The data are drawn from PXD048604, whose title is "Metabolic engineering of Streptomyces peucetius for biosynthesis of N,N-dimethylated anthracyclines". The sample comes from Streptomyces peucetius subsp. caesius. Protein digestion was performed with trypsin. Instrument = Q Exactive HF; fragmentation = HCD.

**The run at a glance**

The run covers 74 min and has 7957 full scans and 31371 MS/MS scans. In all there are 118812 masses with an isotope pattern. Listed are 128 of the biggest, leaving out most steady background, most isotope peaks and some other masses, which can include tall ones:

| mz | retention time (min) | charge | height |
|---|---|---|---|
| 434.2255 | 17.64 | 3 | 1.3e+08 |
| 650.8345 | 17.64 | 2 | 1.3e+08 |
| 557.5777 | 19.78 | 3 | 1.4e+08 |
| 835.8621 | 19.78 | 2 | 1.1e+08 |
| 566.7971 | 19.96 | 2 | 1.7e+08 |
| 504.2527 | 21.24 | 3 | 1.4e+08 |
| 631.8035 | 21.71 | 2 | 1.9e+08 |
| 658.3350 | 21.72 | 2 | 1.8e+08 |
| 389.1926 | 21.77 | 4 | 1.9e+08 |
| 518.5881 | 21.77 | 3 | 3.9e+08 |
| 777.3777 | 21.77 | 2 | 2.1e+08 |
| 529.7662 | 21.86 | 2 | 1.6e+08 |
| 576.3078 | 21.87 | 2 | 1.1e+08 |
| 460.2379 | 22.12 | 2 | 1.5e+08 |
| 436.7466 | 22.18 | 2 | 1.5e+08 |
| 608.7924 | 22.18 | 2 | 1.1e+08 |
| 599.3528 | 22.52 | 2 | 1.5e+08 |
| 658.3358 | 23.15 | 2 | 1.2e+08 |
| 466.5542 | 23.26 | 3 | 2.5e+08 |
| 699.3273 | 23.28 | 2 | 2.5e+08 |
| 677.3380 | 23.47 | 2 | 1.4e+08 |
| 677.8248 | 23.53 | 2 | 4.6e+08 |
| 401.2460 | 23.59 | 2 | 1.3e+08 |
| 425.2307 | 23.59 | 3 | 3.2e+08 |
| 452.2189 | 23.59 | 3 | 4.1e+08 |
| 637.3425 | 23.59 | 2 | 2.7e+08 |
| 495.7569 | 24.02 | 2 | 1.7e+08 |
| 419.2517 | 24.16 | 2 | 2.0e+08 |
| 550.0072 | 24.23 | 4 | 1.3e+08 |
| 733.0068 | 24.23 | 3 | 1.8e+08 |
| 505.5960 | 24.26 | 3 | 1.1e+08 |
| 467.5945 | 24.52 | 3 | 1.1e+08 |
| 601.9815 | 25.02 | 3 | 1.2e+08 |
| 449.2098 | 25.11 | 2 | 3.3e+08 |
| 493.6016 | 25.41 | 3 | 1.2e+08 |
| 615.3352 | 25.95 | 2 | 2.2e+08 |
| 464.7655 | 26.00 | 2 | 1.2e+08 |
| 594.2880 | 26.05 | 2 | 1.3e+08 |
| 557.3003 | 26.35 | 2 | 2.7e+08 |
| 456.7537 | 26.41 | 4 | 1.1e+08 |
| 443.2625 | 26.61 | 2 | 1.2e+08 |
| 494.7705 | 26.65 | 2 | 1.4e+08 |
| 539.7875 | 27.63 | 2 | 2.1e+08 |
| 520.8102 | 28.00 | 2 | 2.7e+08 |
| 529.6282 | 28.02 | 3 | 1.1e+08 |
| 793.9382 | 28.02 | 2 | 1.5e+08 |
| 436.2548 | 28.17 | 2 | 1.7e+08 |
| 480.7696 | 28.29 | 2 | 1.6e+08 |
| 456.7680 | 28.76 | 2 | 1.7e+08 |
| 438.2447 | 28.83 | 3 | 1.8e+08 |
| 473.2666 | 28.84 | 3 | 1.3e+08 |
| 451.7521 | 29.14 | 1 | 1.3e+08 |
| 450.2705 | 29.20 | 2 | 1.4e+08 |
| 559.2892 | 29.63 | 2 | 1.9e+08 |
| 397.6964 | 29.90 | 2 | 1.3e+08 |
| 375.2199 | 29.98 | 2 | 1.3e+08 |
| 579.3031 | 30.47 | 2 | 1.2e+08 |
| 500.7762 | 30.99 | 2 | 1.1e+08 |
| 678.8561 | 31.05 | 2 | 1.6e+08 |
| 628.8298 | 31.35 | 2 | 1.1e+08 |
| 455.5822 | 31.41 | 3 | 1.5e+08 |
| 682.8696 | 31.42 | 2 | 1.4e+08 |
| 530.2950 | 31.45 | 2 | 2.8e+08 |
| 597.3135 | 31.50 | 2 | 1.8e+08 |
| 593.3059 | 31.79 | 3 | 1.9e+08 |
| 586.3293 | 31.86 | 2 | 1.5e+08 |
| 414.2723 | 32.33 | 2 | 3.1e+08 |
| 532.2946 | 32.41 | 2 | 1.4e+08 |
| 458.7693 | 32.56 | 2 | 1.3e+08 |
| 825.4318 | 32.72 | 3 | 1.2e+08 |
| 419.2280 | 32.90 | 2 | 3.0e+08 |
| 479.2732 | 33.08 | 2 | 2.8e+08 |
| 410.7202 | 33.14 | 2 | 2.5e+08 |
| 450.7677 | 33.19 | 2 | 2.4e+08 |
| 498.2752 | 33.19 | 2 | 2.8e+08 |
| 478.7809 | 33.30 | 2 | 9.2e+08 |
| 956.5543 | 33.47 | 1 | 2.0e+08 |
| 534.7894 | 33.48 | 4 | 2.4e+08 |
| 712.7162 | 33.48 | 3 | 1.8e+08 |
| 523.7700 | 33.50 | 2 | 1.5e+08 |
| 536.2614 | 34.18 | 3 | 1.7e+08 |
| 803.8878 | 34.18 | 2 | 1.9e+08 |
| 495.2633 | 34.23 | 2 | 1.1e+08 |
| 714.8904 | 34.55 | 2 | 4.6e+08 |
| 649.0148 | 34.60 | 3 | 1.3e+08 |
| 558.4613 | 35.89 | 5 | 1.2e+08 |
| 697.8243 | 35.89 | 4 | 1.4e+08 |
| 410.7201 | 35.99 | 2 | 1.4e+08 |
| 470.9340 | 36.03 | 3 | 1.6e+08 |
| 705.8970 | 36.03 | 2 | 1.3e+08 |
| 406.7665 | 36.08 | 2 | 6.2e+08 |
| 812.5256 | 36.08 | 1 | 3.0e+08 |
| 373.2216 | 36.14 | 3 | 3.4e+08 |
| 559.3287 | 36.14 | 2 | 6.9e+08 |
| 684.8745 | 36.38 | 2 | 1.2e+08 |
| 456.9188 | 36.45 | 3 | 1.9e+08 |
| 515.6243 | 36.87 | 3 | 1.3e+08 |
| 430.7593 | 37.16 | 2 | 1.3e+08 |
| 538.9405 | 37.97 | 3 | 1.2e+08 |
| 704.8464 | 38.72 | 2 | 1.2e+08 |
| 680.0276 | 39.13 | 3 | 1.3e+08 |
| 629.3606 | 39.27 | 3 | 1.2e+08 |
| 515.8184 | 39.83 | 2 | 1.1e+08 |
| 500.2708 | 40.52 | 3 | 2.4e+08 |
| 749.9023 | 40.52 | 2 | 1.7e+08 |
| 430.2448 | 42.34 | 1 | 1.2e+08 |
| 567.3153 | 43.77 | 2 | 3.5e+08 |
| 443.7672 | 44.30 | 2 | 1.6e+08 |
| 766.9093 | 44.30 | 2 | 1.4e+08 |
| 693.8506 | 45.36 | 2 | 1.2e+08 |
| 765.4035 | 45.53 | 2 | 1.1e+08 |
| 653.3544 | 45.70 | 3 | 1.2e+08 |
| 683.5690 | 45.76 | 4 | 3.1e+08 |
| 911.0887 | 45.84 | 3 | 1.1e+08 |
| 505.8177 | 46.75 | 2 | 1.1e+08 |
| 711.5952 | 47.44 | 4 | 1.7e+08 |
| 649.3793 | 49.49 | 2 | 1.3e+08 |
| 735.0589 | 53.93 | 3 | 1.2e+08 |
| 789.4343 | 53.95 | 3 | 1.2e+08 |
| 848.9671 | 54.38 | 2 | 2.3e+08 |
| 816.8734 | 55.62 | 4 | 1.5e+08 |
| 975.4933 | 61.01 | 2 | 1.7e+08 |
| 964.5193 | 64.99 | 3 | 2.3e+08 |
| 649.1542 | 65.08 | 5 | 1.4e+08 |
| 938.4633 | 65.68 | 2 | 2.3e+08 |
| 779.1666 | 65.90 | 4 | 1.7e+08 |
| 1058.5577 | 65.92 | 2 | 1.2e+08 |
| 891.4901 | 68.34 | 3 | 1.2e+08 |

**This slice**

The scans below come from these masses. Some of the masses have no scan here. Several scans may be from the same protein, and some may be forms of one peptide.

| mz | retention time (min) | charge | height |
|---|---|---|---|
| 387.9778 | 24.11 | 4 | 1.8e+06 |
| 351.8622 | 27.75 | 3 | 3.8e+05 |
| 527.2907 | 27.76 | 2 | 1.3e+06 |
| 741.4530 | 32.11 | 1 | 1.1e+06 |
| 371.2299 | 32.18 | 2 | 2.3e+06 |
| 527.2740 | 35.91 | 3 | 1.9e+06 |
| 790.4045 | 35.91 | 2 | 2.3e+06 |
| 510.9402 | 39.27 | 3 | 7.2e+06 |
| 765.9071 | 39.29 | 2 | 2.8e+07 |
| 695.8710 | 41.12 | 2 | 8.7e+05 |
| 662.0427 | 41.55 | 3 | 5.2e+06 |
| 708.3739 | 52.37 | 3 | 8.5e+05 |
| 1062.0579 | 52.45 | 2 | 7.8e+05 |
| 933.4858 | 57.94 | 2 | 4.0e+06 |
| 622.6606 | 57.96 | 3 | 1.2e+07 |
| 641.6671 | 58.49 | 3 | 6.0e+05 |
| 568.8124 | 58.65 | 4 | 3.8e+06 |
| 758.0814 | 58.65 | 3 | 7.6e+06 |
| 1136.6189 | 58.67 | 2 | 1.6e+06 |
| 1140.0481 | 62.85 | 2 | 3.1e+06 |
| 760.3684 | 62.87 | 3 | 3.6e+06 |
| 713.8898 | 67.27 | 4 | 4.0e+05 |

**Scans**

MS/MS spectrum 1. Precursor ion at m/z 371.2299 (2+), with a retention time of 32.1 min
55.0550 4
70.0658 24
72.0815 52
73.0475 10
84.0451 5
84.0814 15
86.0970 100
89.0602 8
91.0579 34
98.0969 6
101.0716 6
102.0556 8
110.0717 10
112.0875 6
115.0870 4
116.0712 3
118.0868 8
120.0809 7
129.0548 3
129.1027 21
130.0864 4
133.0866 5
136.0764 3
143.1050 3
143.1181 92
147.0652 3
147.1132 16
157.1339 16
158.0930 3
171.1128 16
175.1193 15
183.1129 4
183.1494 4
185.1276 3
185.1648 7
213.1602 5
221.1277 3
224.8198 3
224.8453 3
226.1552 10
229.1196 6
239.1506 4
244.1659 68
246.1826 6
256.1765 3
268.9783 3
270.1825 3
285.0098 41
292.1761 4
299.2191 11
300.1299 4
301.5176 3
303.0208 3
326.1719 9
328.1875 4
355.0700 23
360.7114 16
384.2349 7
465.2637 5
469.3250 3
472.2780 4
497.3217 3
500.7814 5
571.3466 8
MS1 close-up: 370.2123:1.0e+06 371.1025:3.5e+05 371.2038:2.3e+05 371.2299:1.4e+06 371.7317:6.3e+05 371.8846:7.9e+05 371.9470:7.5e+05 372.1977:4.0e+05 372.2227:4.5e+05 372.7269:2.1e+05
Match: GLVIDPK
Posterior probability: 95%
Peak labels:
y1 147.1132
y2 244.1659
y4 472.2780
y5 571.3466
b2 171.1128
b3 270.1825
y1-H2O 129.1027
y1-NH3 130.0864
y2-H2O 226.1552
a2 143.1181
internal-LV-CO 185.1648
internal-LV 213.1602
internal-ID 229.1196
internal-IDP 326.1719
internal-VID 328.1875
immonium P 70.0658
immonium V 72.0815
immonium K-NH3 84.0814
immonium L/I 86.0970

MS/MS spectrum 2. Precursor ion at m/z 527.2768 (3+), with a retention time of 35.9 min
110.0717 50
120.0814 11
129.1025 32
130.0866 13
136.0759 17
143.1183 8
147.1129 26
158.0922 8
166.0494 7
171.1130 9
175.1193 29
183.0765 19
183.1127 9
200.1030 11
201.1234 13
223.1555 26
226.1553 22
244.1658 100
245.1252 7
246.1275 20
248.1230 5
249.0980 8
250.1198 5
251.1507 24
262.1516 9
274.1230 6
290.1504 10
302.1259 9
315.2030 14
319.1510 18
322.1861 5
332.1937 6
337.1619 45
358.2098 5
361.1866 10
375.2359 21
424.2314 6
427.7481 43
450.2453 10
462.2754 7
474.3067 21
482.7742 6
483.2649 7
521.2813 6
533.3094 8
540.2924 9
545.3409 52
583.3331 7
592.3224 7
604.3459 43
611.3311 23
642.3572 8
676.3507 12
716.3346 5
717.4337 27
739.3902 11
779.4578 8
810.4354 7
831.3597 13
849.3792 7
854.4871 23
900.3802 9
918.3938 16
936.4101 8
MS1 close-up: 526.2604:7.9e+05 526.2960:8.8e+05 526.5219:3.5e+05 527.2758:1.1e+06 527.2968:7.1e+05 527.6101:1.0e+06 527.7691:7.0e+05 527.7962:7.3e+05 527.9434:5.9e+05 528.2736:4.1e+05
Match: EVGRYEDSVAVLSR
Posterior probability: 99%
Peak labels:
y1 175.1193
y2 262.1516
y3 375.2359
y4 474.3067
y5 545.3409
y12²⁺ 676.3507
b7 849.3792
b8 936.4101
y1-NH3 158.0922
y2-NH3 245.1252
y3-NH3 358.2098
b4-H2O 424.2314
b6-H2O 716.3346
b7-H2O 831.3597
b8-H2O 918.3938
a2 201.1234
immonium Y 136.0759

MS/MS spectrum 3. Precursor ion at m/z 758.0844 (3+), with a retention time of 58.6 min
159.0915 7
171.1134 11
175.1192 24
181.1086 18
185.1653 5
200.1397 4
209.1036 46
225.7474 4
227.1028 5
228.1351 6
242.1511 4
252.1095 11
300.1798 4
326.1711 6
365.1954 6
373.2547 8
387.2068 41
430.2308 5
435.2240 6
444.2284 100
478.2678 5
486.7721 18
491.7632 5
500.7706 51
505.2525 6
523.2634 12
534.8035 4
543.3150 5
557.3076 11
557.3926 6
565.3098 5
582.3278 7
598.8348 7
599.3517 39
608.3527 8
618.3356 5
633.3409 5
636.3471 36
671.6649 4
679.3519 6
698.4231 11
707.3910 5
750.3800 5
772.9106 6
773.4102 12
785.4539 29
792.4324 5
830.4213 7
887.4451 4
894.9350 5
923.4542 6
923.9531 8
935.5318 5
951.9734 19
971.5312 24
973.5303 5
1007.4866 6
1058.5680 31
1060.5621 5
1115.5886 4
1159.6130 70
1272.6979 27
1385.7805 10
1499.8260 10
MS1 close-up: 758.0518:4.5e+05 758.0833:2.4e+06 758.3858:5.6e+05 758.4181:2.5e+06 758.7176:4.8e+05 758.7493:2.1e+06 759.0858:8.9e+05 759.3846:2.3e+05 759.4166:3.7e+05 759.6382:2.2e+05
Match: HAGGTVIHNLITSWSVPEVVR
Posterior probability: 90%
Peak labels:
y1 175.1192
y3 373.2547
y5 599.3517
y5²⁺ 300.1798
y6 698.4231
y7 785.4539
y8 971.5312
y9 1058.5680
y10 1159.6130
y11 1272.6979
y12 1385.7805
y13 1499.8260
b2 209.1036
b6 523.2634
b7 636.3471
b8 773.4102
b8²⁺ 387.2068
b9 887.4451
b9²⁺ 444.2284
b10²⁺ 500.7706
b11²⁺ 557.3076
y5-NH3 582.3278
b6-H2O 505.2525
b7-H2O 618.3356
b9-H2O²⁺ 435.2240
b10-H2O²⁺ 491.7632
b12-H2O²⁺ 598.8348
a2 181.1086
a7 608.3527
internal-NL-CO 200.1397
internal-PE 227.1028
internal-NL 228.1351
internal-HN 252.1095
internal-VPE 326.1711
internal-IHN 365.1954
immonium W 159.0915

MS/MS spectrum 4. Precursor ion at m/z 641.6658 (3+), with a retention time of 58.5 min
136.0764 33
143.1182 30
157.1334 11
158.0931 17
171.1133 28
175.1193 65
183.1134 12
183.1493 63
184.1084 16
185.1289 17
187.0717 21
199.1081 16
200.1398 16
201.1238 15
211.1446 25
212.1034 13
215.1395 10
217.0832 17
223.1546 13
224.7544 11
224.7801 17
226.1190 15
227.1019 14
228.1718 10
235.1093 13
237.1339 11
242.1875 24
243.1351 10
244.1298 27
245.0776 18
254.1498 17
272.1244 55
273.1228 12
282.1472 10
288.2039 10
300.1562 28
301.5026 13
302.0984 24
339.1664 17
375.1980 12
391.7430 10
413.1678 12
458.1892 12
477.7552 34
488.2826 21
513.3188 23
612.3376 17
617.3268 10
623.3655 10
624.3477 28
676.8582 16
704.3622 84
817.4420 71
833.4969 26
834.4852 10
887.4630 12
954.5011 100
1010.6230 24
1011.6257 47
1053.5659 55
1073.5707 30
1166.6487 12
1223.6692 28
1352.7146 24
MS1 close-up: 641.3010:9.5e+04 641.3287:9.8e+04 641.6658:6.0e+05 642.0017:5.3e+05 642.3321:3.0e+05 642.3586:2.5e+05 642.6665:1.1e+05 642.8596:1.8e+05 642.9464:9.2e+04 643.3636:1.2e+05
Match: (cam)-VDEGIEGLVHISELAER
Posterior probability: 65%
Alternatives: VD(cam)EGIEGLVHISELAER (10%)
Localization is not certain.
Protein: 30S ribosomal protein S1 (rpsA, A0ABY6I3I2), if the peptide is right
Peak labels (first sequence):
y1 175.1193
y3 375.1980
y4 488.2826
y5 617.3268
y6 704.3622
y7 817.4420
y8 954.5011
y8²⁺ 477.7552
y9 1053.5659
y10 1166.6487
y11 1223.6692
y11²⁺ 612.3376
y12 1352.7146
y12²⁺ 676.8582
b2 272.1244
b4 458.1892
y1-NH3 158.0931
y5-H2O²⁺ 300.1562
a2 244.1298
internal-GI-CO 143.1182
internal-LA-CO 157.1334
internal-GI 171.1133
internal-IS-H2O 183.1134
internal-LA 185.1289
internal-EG 187.0717
internal-IS 201.1238
internal-IE-CO 215.1395
internal-SE 217.0832
internal-VH 237.1339
internal-IE 243.1351
internal-DE 245.0776
internal-DEG 302.0984

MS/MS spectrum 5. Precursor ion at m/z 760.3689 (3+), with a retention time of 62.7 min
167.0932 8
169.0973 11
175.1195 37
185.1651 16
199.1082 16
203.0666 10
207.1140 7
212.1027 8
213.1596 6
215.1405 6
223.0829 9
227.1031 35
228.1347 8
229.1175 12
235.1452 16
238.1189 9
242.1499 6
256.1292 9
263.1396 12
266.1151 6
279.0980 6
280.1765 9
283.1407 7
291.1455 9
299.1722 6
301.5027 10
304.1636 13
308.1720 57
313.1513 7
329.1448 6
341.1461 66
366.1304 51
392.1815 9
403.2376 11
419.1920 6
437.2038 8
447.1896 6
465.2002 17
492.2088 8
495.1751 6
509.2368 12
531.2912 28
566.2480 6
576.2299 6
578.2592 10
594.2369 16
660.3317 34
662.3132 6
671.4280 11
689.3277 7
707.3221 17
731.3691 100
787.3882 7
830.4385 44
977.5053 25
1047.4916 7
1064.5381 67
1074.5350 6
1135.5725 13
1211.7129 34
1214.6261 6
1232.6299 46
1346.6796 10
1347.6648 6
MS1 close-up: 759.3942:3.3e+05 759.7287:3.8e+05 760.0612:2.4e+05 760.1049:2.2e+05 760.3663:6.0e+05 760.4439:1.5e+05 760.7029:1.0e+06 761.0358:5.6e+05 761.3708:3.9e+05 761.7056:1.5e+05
Match: SDYVELPENPASFVAEQVER
Posterior probability: 99%
Peak labels:
y1 175.1195
y2 304.1636
y4 531.2912
y5 660.3317
y6 731.3691
y7 830.4385
y8 977.5053
y9 1064.5381
y10 1135.5725
y11 1232.6299
y12 1346.6796
b2 203.0666
b3 366.1304
b4 465.2002
b5 594.2369
b6 707.3221
y11-H2O 1214.6261
b4-H2O 447.1896
b5-H2O 576.2299
a4 437.2038
a5 566.2480
internal-PA 169.0973
internal-PE-CO 199.1082
internal-NP 212.1027
internal-PE 227.1031
internal-QV 228.1347
internal-VE 229.1175
internal-YV-CO 235.1452
internal-PAS-H2O 238.1189
internal-PAS 256.1292
internal-YV 263.1396
internal-DY 279.0980
internal-NPA 283.1407
internal-AEQ 329.1448
internal-PEN 341.1461
internal-YVE 392.1815
internal-PENPA 509.2368

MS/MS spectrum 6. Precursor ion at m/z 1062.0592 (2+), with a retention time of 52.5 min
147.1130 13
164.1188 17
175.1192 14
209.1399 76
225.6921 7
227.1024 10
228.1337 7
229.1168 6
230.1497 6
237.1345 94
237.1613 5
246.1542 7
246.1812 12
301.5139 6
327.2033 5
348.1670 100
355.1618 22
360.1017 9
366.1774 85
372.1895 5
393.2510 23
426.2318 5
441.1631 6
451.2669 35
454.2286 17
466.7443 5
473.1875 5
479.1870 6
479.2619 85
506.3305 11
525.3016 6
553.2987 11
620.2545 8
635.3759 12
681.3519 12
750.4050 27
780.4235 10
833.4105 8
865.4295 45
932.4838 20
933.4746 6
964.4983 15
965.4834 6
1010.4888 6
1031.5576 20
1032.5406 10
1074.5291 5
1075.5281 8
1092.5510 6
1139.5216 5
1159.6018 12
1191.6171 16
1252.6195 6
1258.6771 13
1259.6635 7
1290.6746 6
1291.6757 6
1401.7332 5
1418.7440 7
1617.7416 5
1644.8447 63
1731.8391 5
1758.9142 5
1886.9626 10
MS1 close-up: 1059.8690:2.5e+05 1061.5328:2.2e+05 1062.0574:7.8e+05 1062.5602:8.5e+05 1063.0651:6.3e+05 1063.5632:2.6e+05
Match: HVEIPEQVVQVN(deam)DEIFVK
Posterior probability: 99%
Protein: 30S ribosomal protein S1 (rpsA, A0ABY6I3I2)
Peak labels:
y1 147.1130
y2 246.1812
y3 393.2510
y4 506.3305
y5 635.3759
y6 750.4050
y7 865.4295
y8 964.4983
y9 1092.5510
y10 1191.6171
y11 1290.6746
y12 1418.7440
y14 1644.8447
y16 1886.9626
b2 237.1345
b3 366.1774
b4 479.2619
b7 833.4105
b8 932.4838
b9 1031.5576
b10 1159.6018
b11 1258.6771
y9-H2O 1074.5291
y9-NH3 1075.5281
y12-NH3 1401.7332
b3-H2O 348.1670
a2 209.1399
a4 451.2669
internal-PE 227.1024
internal-QV 228.1337
internal-VE 229.1168
internal-QVV 327.2033
internal-PEQ 355.1618
internal-N(deam)DE 360.1017
internal-PEQV 454.2286
internal-N(deam)DEI 473.1875
internal-PEQVV 553.2987
internal-PEQVVQ 681.3519
y11 13C 1291.6757

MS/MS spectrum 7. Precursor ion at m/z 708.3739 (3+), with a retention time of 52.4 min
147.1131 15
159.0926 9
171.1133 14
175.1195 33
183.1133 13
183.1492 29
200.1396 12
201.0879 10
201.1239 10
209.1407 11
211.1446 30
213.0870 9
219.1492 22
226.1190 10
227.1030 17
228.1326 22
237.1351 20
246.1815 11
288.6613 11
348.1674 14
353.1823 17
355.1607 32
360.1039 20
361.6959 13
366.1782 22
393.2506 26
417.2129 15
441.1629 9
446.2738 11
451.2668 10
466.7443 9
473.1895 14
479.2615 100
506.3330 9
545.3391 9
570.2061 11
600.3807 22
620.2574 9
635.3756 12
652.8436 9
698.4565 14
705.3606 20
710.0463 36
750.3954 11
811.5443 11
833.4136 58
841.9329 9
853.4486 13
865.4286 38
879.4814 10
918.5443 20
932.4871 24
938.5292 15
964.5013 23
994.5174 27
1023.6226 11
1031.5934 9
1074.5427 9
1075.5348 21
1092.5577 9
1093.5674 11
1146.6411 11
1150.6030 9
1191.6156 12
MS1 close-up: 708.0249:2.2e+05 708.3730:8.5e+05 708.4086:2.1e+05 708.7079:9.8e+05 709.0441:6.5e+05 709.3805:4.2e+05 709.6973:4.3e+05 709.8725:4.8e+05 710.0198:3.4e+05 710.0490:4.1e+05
The same neutral mass as scan 6, at another charge and at about the same time. Recurring here: that scan's y3, y4, y5, y6, y7, y8, y9 and y10.
Match: HVEIPEQVVQVN(deam)DEIFVK
Posterior probability: 99%
Protein: 30S ribosomal protein S1 (rpsA, A0ABY6I3I2)
Peak labels:
y1 147.1131
y2 246.1815
y3 393.2506
y4 506.3330
y5 635.3756
y6 750.3954
y7 865.4286
y8 964.5013
y9 1092.5577
y10 1191.6156
y15²⁺ 879.4814
b2 237.1351
b3 366.1782
b4 479.2615
b5²⁺ 288.6613
b6 705.3606
b6²⁺ 353.1823
b7 833.4136
b7²⁺ 417.2129
b8 932.4871
b8²⁺ 466.7443
y9-H2O 1074.5427
y9-NH3 1075.5348
b3-H2O 348.1674
a2 209.1407
a4 451.2668
internal-IP-CO 183.1492
internal-QV-CO 200.1396
internal-IP 211.1446
internal-PE 227.1030
internal-QV 228.1326
internal-PEQ 355.1607
internal-N(deam)DE 360.1039
internal-N(deam)DEI 473.1895
y9 13C 1093.5674

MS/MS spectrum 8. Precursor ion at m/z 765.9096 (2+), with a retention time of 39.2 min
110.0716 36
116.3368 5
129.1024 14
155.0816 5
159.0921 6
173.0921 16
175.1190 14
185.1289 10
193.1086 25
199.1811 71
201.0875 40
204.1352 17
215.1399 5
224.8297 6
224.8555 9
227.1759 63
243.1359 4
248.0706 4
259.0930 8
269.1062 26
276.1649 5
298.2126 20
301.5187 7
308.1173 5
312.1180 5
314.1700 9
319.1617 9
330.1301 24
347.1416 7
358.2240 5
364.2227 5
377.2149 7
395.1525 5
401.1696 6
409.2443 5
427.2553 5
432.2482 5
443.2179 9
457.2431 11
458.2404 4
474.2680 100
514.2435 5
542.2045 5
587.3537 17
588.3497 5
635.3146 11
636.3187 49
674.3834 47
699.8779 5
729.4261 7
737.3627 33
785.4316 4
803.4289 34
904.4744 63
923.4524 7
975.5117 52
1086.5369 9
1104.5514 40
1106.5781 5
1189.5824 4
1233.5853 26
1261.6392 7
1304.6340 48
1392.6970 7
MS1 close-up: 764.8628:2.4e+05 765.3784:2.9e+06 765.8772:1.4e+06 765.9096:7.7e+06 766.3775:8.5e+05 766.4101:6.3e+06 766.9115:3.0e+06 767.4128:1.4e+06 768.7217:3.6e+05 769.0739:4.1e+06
Match: LLAEEATESIPTTR
Posterior probability: 99%
Peak labels:
y1 175.1190
y2 276.1649
y3 377.2149
y4 474.2680
y5 587.3537
y6 674.3834
y7 803.4289
y8 904.4744
y9 975.5117
y10 1104.5514
y12 1304.6340
b2 227.1759
b3 298.2126
b4 427.2553
y4-NH3 457.2431
y10-H2O 1086.5369
b4-H2O 409.2443
a2 199.1811
internal-AT-H2O 155.0816
internal-AT 173.0921
internal-LA 185.1289
internal-AE 201.0875
internal-EE 259.0930
internal-AEE-H2O 312.1180
internal-LAE 314.1700
internal-AEE 330.1301
internal-AEEA 401.1696

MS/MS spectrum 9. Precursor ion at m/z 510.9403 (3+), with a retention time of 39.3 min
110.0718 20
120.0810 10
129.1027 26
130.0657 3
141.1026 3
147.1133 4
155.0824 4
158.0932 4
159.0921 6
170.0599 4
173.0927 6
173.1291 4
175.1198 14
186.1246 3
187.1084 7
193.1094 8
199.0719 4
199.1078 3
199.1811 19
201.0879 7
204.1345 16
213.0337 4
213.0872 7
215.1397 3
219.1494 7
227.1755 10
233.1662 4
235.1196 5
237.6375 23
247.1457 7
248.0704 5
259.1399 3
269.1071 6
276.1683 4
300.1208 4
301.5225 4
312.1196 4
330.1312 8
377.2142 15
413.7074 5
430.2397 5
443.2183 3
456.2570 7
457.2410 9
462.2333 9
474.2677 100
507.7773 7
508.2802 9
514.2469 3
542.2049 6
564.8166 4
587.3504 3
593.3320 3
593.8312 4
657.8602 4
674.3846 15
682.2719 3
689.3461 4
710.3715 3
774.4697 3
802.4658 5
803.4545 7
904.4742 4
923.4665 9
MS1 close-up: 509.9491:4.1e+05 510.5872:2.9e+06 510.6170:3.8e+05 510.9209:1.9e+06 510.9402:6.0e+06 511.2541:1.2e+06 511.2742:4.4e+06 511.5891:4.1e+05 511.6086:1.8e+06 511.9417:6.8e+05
The same neutral mass as scan 8, at another charge and at about the same time. Shared peaks include that scan's b2, y1, y2, y3, y4, y5, y6 and y8.
Match: LLAEEATESIPTTR
Posterior probability: 99%
Peak labels:
y1 175.1198
y2 276.1683
y3 377.2142
y4 474.2677
y4²⁺ 237.6375
y5 587.3504
y6 674.3846
y8 904.4742
b2 227.1755
y1-NH3 158.0932
y2-NH3 259.1399
y4-H2O 456.2570
y4-NH3 457.2410
b7-H2O 710.3715
a2 199.1811
internal-AT-H2O 155.0824
internal-AT 173.0927
internal-PT 199.1078
internal-AE 201.0879
internal-AEE-H2O 312.1196
internal-AEE 330.1312

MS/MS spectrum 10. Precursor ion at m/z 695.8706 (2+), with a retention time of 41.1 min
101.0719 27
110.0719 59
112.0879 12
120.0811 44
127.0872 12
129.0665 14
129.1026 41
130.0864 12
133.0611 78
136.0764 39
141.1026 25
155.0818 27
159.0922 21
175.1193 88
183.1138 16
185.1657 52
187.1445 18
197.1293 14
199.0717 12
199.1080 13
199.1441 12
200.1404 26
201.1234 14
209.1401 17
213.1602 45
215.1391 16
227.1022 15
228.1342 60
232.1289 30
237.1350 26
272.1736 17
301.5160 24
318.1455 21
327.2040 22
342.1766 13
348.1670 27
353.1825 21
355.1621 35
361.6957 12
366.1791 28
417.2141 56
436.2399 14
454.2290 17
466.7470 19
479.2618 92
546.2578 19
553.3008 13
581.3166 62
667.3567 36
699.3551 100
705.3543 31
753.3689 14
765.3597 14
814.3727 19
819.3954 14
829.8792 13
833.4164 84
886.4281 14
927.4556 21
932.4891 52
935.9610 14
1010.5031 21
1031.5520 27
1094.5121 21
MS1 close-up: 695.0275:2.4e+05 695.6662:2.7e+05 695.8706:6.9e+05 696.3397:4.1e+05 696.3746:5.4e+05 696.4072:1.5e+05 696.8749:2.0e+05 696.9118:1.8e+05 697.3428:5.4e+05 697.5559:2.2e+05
Relative to scan 7, this peptide measures about 732.37 Da lighter. Recurring here: scan 7's b3, b4, b6, b6²⁺, b7, b7²⁺, b8 and b8²⁺. Shifted by that mass: scan 7's y8 to 232.1289 (y2 here).
Match: HVEIPEQVVQVN
Posterior probability: 99%
Protein: 30S ribosomal protein S1 (rpsA, A0ABY6I3I2)
Peak labels:
y1 133.0611
y2 232.1289
b2 237.1350
b3 366.1791
b4 479.2618
b6 705.3543
b6²⁺ 353.1825
b7 833.4164
b7²⁺ 417.2141
b8 932.4891
b8²⁺ 466.7470
b9 1031.5520
y3-H2O 342.1766
b3-H2O 348.1670
a2 209.1401
internal-QVV 327.2040
internal-PEQ 355.1621
internal-PEQV 454.2290
internal-PEQVV 553.3008
immonium Q 101.0719
immonium H 110.0719

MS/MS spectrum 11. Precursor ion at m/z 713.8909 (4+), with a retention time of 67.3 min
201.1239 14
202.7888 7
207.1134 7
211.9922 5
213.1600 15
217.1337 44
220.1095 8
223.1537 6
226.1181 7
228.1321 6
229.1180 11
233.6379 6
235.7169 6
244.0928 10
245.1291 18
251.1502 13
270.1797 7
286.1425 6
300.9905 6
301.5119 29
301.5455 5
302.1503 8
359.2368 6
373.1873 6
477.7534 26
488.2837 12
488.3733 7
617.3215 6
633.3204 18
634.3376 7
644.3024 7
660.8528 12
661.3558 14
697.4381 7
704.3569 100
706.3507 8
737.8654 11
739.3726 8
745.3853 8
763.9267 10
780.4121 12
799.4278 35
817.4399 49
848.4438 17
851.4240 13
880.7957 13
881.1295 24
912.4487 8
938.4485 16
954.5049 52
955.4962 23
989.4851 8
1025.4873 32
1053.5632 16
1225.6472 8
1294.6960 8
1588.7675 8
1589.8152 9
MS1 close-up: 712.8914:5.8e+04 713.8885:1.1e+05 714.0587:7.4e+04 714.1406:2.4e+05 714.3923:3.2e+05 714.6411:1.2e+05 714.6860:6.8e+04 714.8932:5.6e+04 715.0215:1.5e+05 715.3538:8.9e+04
Match: LVPFGAFVRVDEGIEGLVHISELAER
Posterior probability: 90%
Protein: 30S ribosomal protein S1 (rpsA, A0ABY6I3I2)
Peak labels:
y4 488.2837
y5 617.3215
y6 704.3569
y7 817.4399
y8 954.5049
y8²⁺ 477.7534
y9 1053.5632
y21³⁺ 780.4121
y22³⁺ 799.4278
y23³⁺ 848.4438
y24³⁺ 880.7957
y24⁴⁺ 660.8528
b2 213.1600
internal-IS 201.1239
internal-PF-CO 217.1337
internal-HI-CO 223.1537
internal-PF 245.1291
internal-HI 251.1502
internal-GLV 270.1797
internal-PFG 302.1503
internal-PFGA 373.1873
y24³⁺ 13C 881.1295

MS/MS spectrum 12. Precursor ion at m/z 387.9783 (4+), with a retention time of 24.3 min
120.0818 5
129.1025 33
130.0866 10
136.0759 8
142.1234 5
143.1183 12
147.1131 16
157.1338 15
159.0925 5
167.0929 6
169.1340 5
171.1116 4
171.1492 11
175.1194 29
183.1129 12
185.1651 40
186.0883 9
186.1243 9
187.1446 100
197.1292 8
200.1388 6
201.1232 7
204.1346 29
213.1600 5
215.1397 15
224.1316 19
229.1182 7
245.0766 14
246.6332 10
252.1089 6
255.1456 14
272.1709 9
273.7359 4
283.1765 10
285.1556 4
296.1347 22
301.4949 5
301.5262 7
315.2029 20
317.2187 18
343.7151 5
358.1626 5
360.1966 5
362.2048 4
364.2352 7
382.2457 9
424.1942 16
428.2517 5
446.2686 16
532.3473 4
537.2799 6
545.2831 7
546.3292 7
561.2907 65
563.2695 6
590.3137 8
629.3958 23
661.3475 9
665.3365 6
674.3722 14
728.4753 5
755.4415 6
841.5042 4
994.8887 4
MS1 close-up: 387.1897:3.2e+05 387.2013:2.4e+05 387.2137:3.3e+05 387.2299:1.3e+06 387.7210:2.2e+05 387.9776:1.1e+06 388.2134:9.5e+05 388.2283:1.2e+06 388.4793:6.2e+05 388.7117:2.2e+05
Match: (cam)-THQIGQVVPGKVTK
Posterior probability: 30%
Alternatives: TH(cam)QIGQVVPGKVTK (10%)
Localization is not certain.
Protein: 30S ribosomal protein S1 (rpsA, A0ABY6I3I2), if the peptide is right
Peak labels (first sequence):
y1 147.1131
y5 532.3473
y6 629.3958
y6²⁺ 315.2029
y7 728.4753
b2 296.1347
b3 424.1942
b4 537.2799
y1-H2O 129.1025
y1-NH3 130.0866

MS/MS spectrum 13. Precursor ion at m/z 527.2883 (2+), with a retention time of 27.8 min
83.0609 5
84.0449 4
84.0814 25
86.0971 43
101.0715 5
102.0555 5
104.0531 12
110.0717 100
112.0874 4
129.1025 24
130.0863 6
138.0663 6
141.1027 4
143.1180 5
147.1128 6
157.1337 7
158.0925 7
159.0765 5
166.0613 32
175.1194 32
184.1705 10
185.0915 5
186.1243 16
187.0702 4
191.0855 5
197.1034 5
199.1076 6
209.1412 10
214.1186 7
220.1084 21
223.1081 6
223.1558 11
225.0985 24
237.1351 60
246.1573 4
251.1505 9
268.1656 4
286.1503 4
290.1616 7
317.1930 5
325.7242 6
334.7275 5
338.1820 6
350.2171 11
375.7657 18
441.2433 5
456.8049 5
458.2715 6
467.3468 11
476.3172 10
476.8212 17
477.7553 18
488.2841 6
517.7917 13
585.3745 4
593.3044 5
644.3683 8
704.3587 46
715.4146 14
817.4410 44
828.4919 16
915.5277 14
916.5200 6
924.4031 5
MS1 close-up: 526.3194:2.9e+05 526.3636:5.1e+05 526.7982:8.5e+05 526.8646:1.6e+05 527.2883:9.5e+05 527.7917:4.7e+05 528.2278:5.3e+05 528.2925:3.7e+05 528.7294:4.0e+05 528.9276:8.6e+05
Relative to scan 11, the neutral mass is about 1798.97 Da lighter. Shared peaks include that scan's y4, y6, y7 and y8²⁺.
Match: VHISELAER
Posterior probability: 99%
Protein: 30S ribosomal protein S1 (rpsA, A0ABY6I3I2)
Peak labels:
y1 175.1194
y4 488.2841
y6 704.3587
y7 817.4410
y8²⁺ 477.7553
b2 237.1351
b3 350.2171
y1-NH3 158.0925
y2-H2O 286.1503
a2 209.1412
internal-HI-CO 223.1558
internal-HI 251.1505
internal-HIS 338.1820
immonium E-H2O 84.0449
immonium L/I 86.0971
immonium E 102.0555
immonium H 110.0717
immonium R-NH3 112.0874

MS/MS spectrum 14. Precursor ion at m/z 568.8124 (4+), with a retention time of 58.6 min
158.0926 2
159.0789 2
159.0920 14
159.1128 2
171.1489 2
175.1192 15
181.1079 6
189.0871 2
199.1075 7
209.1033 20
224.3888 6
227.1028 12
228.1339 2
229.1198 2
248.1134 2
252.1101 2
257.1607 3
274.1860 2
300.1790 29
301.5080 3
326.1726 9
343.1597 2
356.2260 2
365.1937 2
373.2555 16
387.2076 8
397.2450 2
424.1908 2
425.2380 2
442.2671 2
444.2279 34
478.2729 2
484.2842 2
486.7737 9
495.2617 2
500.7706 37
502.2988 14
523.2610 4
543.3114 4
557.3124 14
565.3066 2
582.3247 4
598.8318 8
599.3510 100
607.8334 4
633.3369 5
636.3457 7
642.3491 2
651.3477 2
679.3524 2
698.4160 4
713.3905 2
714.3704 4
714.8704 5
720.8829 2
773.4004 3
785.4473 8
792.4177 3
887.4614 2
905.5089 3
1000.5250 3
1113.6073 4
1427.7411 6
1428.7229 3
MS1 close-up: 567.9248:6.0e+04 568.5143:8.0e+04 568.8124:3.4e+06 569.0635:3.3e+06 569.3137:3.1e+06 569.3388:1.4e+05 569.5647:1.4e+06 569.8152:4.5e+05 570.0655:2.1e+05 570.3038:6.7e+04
Same neutral mass as scan 3, at another charge and at about the same time. Shared peaks include that scan's b10²⁺, b11²⁺, y1, y3, y5, y5²⁺, y6 and y7.
Match: HAGGTVIHNLITSWSVPEVVR
Posterior probability: 99%
Peak labels:
y1 175.1192
y2 274.1860
y3 373.2555
y4 502.2988
y5 599.3510
y5²⁺ 300.1790
y6 698.4160
y7 785.4473
b2 209.1033
b5 424.1908
b6 523.2610
b7 636.3457
b8 773.4004
b8²⁺ 387.2076
b9 887.4614
b9²⁺ 444.2279
b10 1000.5250
b10²⁺ 500.7706
b11 1113.6073
b11²⁺ 557.3124
b12²⁺ 607.8334
b13²⁺ 651.3477
y1-NH3 158.0926
y2-NH3 257.1607
y3-NH3 356.2260
y4-H2O 484.2842
y5-NH3 582.3247
b3-H2O 248.1134
b12-H2O²⁺ 598.8318
b13-H2O²⁺ 642.3491
a2 181.1079
internal-TS 189.0871
internal-PE-CO 199.1075
internal-PE 227.1028
internal-NL 228.1339
internal-EV 229.1198
internal-HN 252.1101
internal-VPE 326.1726
internal-IHN 365.1937
internal-VPEV 425.2380
internal-NLIT 442.2671
immonium W 159.0920

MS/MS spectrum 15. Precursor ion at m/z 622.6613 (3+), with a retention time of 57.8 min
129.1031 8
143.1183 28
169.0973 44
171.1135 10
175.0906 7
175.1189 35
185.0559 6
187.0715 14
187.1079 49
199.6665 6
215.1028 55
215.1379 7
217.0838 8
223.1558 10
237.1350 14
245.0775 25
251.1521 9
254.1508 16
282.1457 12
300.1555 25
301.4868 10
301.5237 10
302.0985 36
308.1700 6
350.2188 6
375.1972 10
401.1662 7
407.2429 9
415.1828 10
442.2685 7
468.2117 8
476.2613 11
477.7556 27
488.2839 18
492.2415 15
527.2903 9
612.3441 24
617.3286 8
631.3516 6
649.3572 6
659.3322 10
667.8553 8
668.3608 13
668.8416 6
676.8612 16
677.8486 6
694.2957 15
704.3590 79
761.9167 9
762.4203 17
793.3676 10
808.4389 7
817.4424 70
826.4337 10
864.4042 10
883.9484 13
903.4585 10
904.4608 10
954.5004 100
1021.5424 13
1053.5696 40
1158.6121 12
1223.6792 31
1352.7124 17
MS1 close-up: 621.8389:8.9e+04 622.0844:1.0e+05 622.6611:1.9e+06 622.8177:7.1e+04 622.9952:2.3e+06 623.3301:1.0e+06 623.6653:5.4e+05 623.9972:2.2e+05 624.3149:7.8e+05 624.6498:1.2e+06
Relative to scan 13, the neutral mass is about 812.40 Da heavier. Shared peaks include scan 13's y1, y4, y6, y7 and y8²⁺.
Match: VDEGIEGLVHISELAER
Posterior probability: 99%
Protein: 30S ribosomal protein S1 (rpsA, A0ABY6I3I2)
Peak labels:
y1 175.1189
y3 375.1972
y4 488.2839
y5 617.3286
y6 704.3590
y7 817.4424
y8 954.5004
y8²⁺ 477.7556
y9 1053.5696
y9²⁺ 527.2903
y11 1223.6792
y11²⁺ 612.3441
y12 1352.7124
y12²⁺ 676.8612
y14²⁺ 761.9167
y15²⁺ 826.4337
y16²⁺ 883.9484
b2 215.1028
b4 401.1662
y12-H2O²⁺ 667.8553
a2 187.1079
internal-GI-CO 143.1183
internal-GI 171.1135
internal-EG 187.0715
internal-SE 217.0838
internal-HI-CO 223.1558
internal-VH 237.1350
internal-DE 245.0775
internal-HI 251.1521
internal-EGI-H2O 282.1457
internal-EGI 300.1555
internal-DEG 302.0985
internal-LVH 350.2188
internal-GLVH 407.2429
internal-DEGI 415.1828
y12-H2O²⁺ 13C 668.3608
y14²⁺ 13C 762.4203

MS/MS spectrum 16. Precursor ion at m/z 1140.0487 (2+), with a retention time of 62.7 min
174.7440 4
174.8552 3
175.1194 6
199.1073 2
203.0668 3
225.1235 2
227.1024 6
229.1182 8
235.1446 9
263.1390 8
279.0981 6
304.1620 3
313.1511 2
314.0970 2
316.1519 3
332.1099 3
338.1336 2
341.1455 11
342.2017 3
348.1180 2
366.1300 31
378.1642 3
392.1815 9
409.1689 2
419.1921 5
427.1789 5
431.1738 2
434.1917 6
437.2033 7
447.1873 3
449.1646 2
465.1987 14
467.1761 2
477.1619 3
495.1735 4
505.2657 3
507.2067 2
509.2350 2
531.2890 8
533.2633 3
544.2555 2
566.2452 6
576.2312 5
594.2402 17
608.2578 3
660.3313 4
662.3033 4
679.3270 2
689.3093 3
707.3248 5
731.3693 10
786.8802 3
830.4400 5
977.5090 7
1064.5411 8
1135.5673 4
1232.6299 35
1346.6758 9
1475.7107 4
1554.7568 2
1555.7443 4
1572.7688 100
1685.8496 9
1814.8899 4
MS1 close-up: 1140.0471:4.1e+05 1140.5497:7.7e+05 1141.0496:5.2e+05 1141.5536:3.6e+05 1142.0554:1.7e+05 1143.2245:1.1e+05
The same neutral mass as scan 5, in a different charge state and at about the same time. Shared peaks include scan 5's y5, y6, y7, y8, y9, y10, y11 and y12.
Match: SDYVELPENPASFVAEQVER
Posterior probability: 99%
Peak labels:
y1 175.1194
y2 304.1620
y4 531.2890
y5 660.3313
y6 731.3693
y7 830.4400
y8 977.5090
y9 1064.5411
y10 1135.5673
y11 1232.6299
y12 1346.6758
y13 1475.7107
y14 1572.7688
y14²⁺ 786.8802
y15 1685.8496
y16 1814.8899
b2 203.0668
b3 366.1300
b4 465.1987
b5 594.2402
b6 707.3248
y14-H2O 1554.7568
y14-NH3 1555.7443
b3-H2O 348.1180
b4-H2O 447.1873
b5-H2O 576.2312
b6-H2O 689.3093
a3 338.1336
a4 437.2033
a5 566.2452
a6 679.3270
internal-PE-CO 199.1073
internal-PE 227.1024
internal-VE 229.1182
internal-YV-CO 235.1446
internal-YV 263.1390
internal-DY 279.0981
internal-PEN 341.1455
internal-VEL 342.2017
internal-DYV 378.1642
internal-YVE 392.1815
internal-YVEL 505.2657
internal-DYVE 507.2067
internal-PENPA 509.2350

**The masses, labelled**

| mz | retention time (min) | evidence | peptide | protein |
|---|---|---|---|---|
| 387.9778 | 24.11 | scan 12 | (cam)-THQIGQVVPGKVTK (only a guess) | rpsA, if the peptide is right |
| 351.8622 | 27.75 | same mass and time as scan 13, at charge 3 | VHISELAER | rpsA |
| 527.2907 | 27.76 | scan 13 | VHISELAER | rpsA |
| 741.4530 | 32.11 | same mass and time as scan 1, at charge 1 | GLVIDPK | - |
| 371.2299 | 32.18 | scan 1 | GLVIDPK | - |
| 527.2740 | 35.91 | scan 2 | EVGRYEDSVAVLSR | - |
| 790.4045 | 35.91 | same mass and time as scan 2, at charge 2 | EVGRYEDSVAVLSR | - |
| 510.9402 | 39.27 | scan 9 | LLAEEATESIPTTR | - |
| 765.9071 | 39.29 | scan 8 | LLAEEATESIPTTR | - |
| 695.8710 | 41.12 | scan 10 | HVEIPEQVVQVN | rpsA |
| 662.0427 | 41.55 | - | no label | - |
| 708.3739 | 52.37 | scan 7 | HVEIPEQVVQVN(deam)DEIFVK | rpsA |
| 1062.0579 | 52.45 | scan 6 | HVEIPEQVVQVN(deam)DEIFVK | rpsA |
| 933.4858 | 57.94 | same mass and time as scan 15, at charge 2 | VDEGIEGLVHISELAER | rpsA |
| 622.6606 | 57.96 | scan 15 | VDEGIEGLVHISELAER | rpsA |
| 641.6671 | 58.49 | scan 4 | (cam)-VDEGIEGLVHISELAER (uncertain) | rpsA, if the peptide is right |
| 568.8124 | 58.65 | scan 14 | HAGGTVIHNLITSWSVPEVVR | - |
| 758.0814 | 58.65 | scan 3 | HAGGTVIHNLITSWSVPEVVR | - |
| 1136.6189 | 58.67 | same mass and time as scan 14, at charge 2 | HAGGTVIHNLITSWSVPEVVR | - |
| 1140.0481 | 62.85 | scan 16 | SDYVELPENPASFVAEQVER | - |
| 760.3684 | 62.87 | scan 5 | SDYVELPENPASFVAEQVER | - |
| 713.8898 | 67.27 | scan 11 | LVPFGAFVRVDEGIEGLVHISELAER | rpsA |

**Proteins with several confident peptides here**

- Scans 6, 7, 10, 11, 13 and 15: 5 peptides of 30S ribosomal protein S1 (rpsA, A0ABY6I3I2). These scans cover residues 307-350 of its 500 residues. Scans 4 and 12 may belong here too.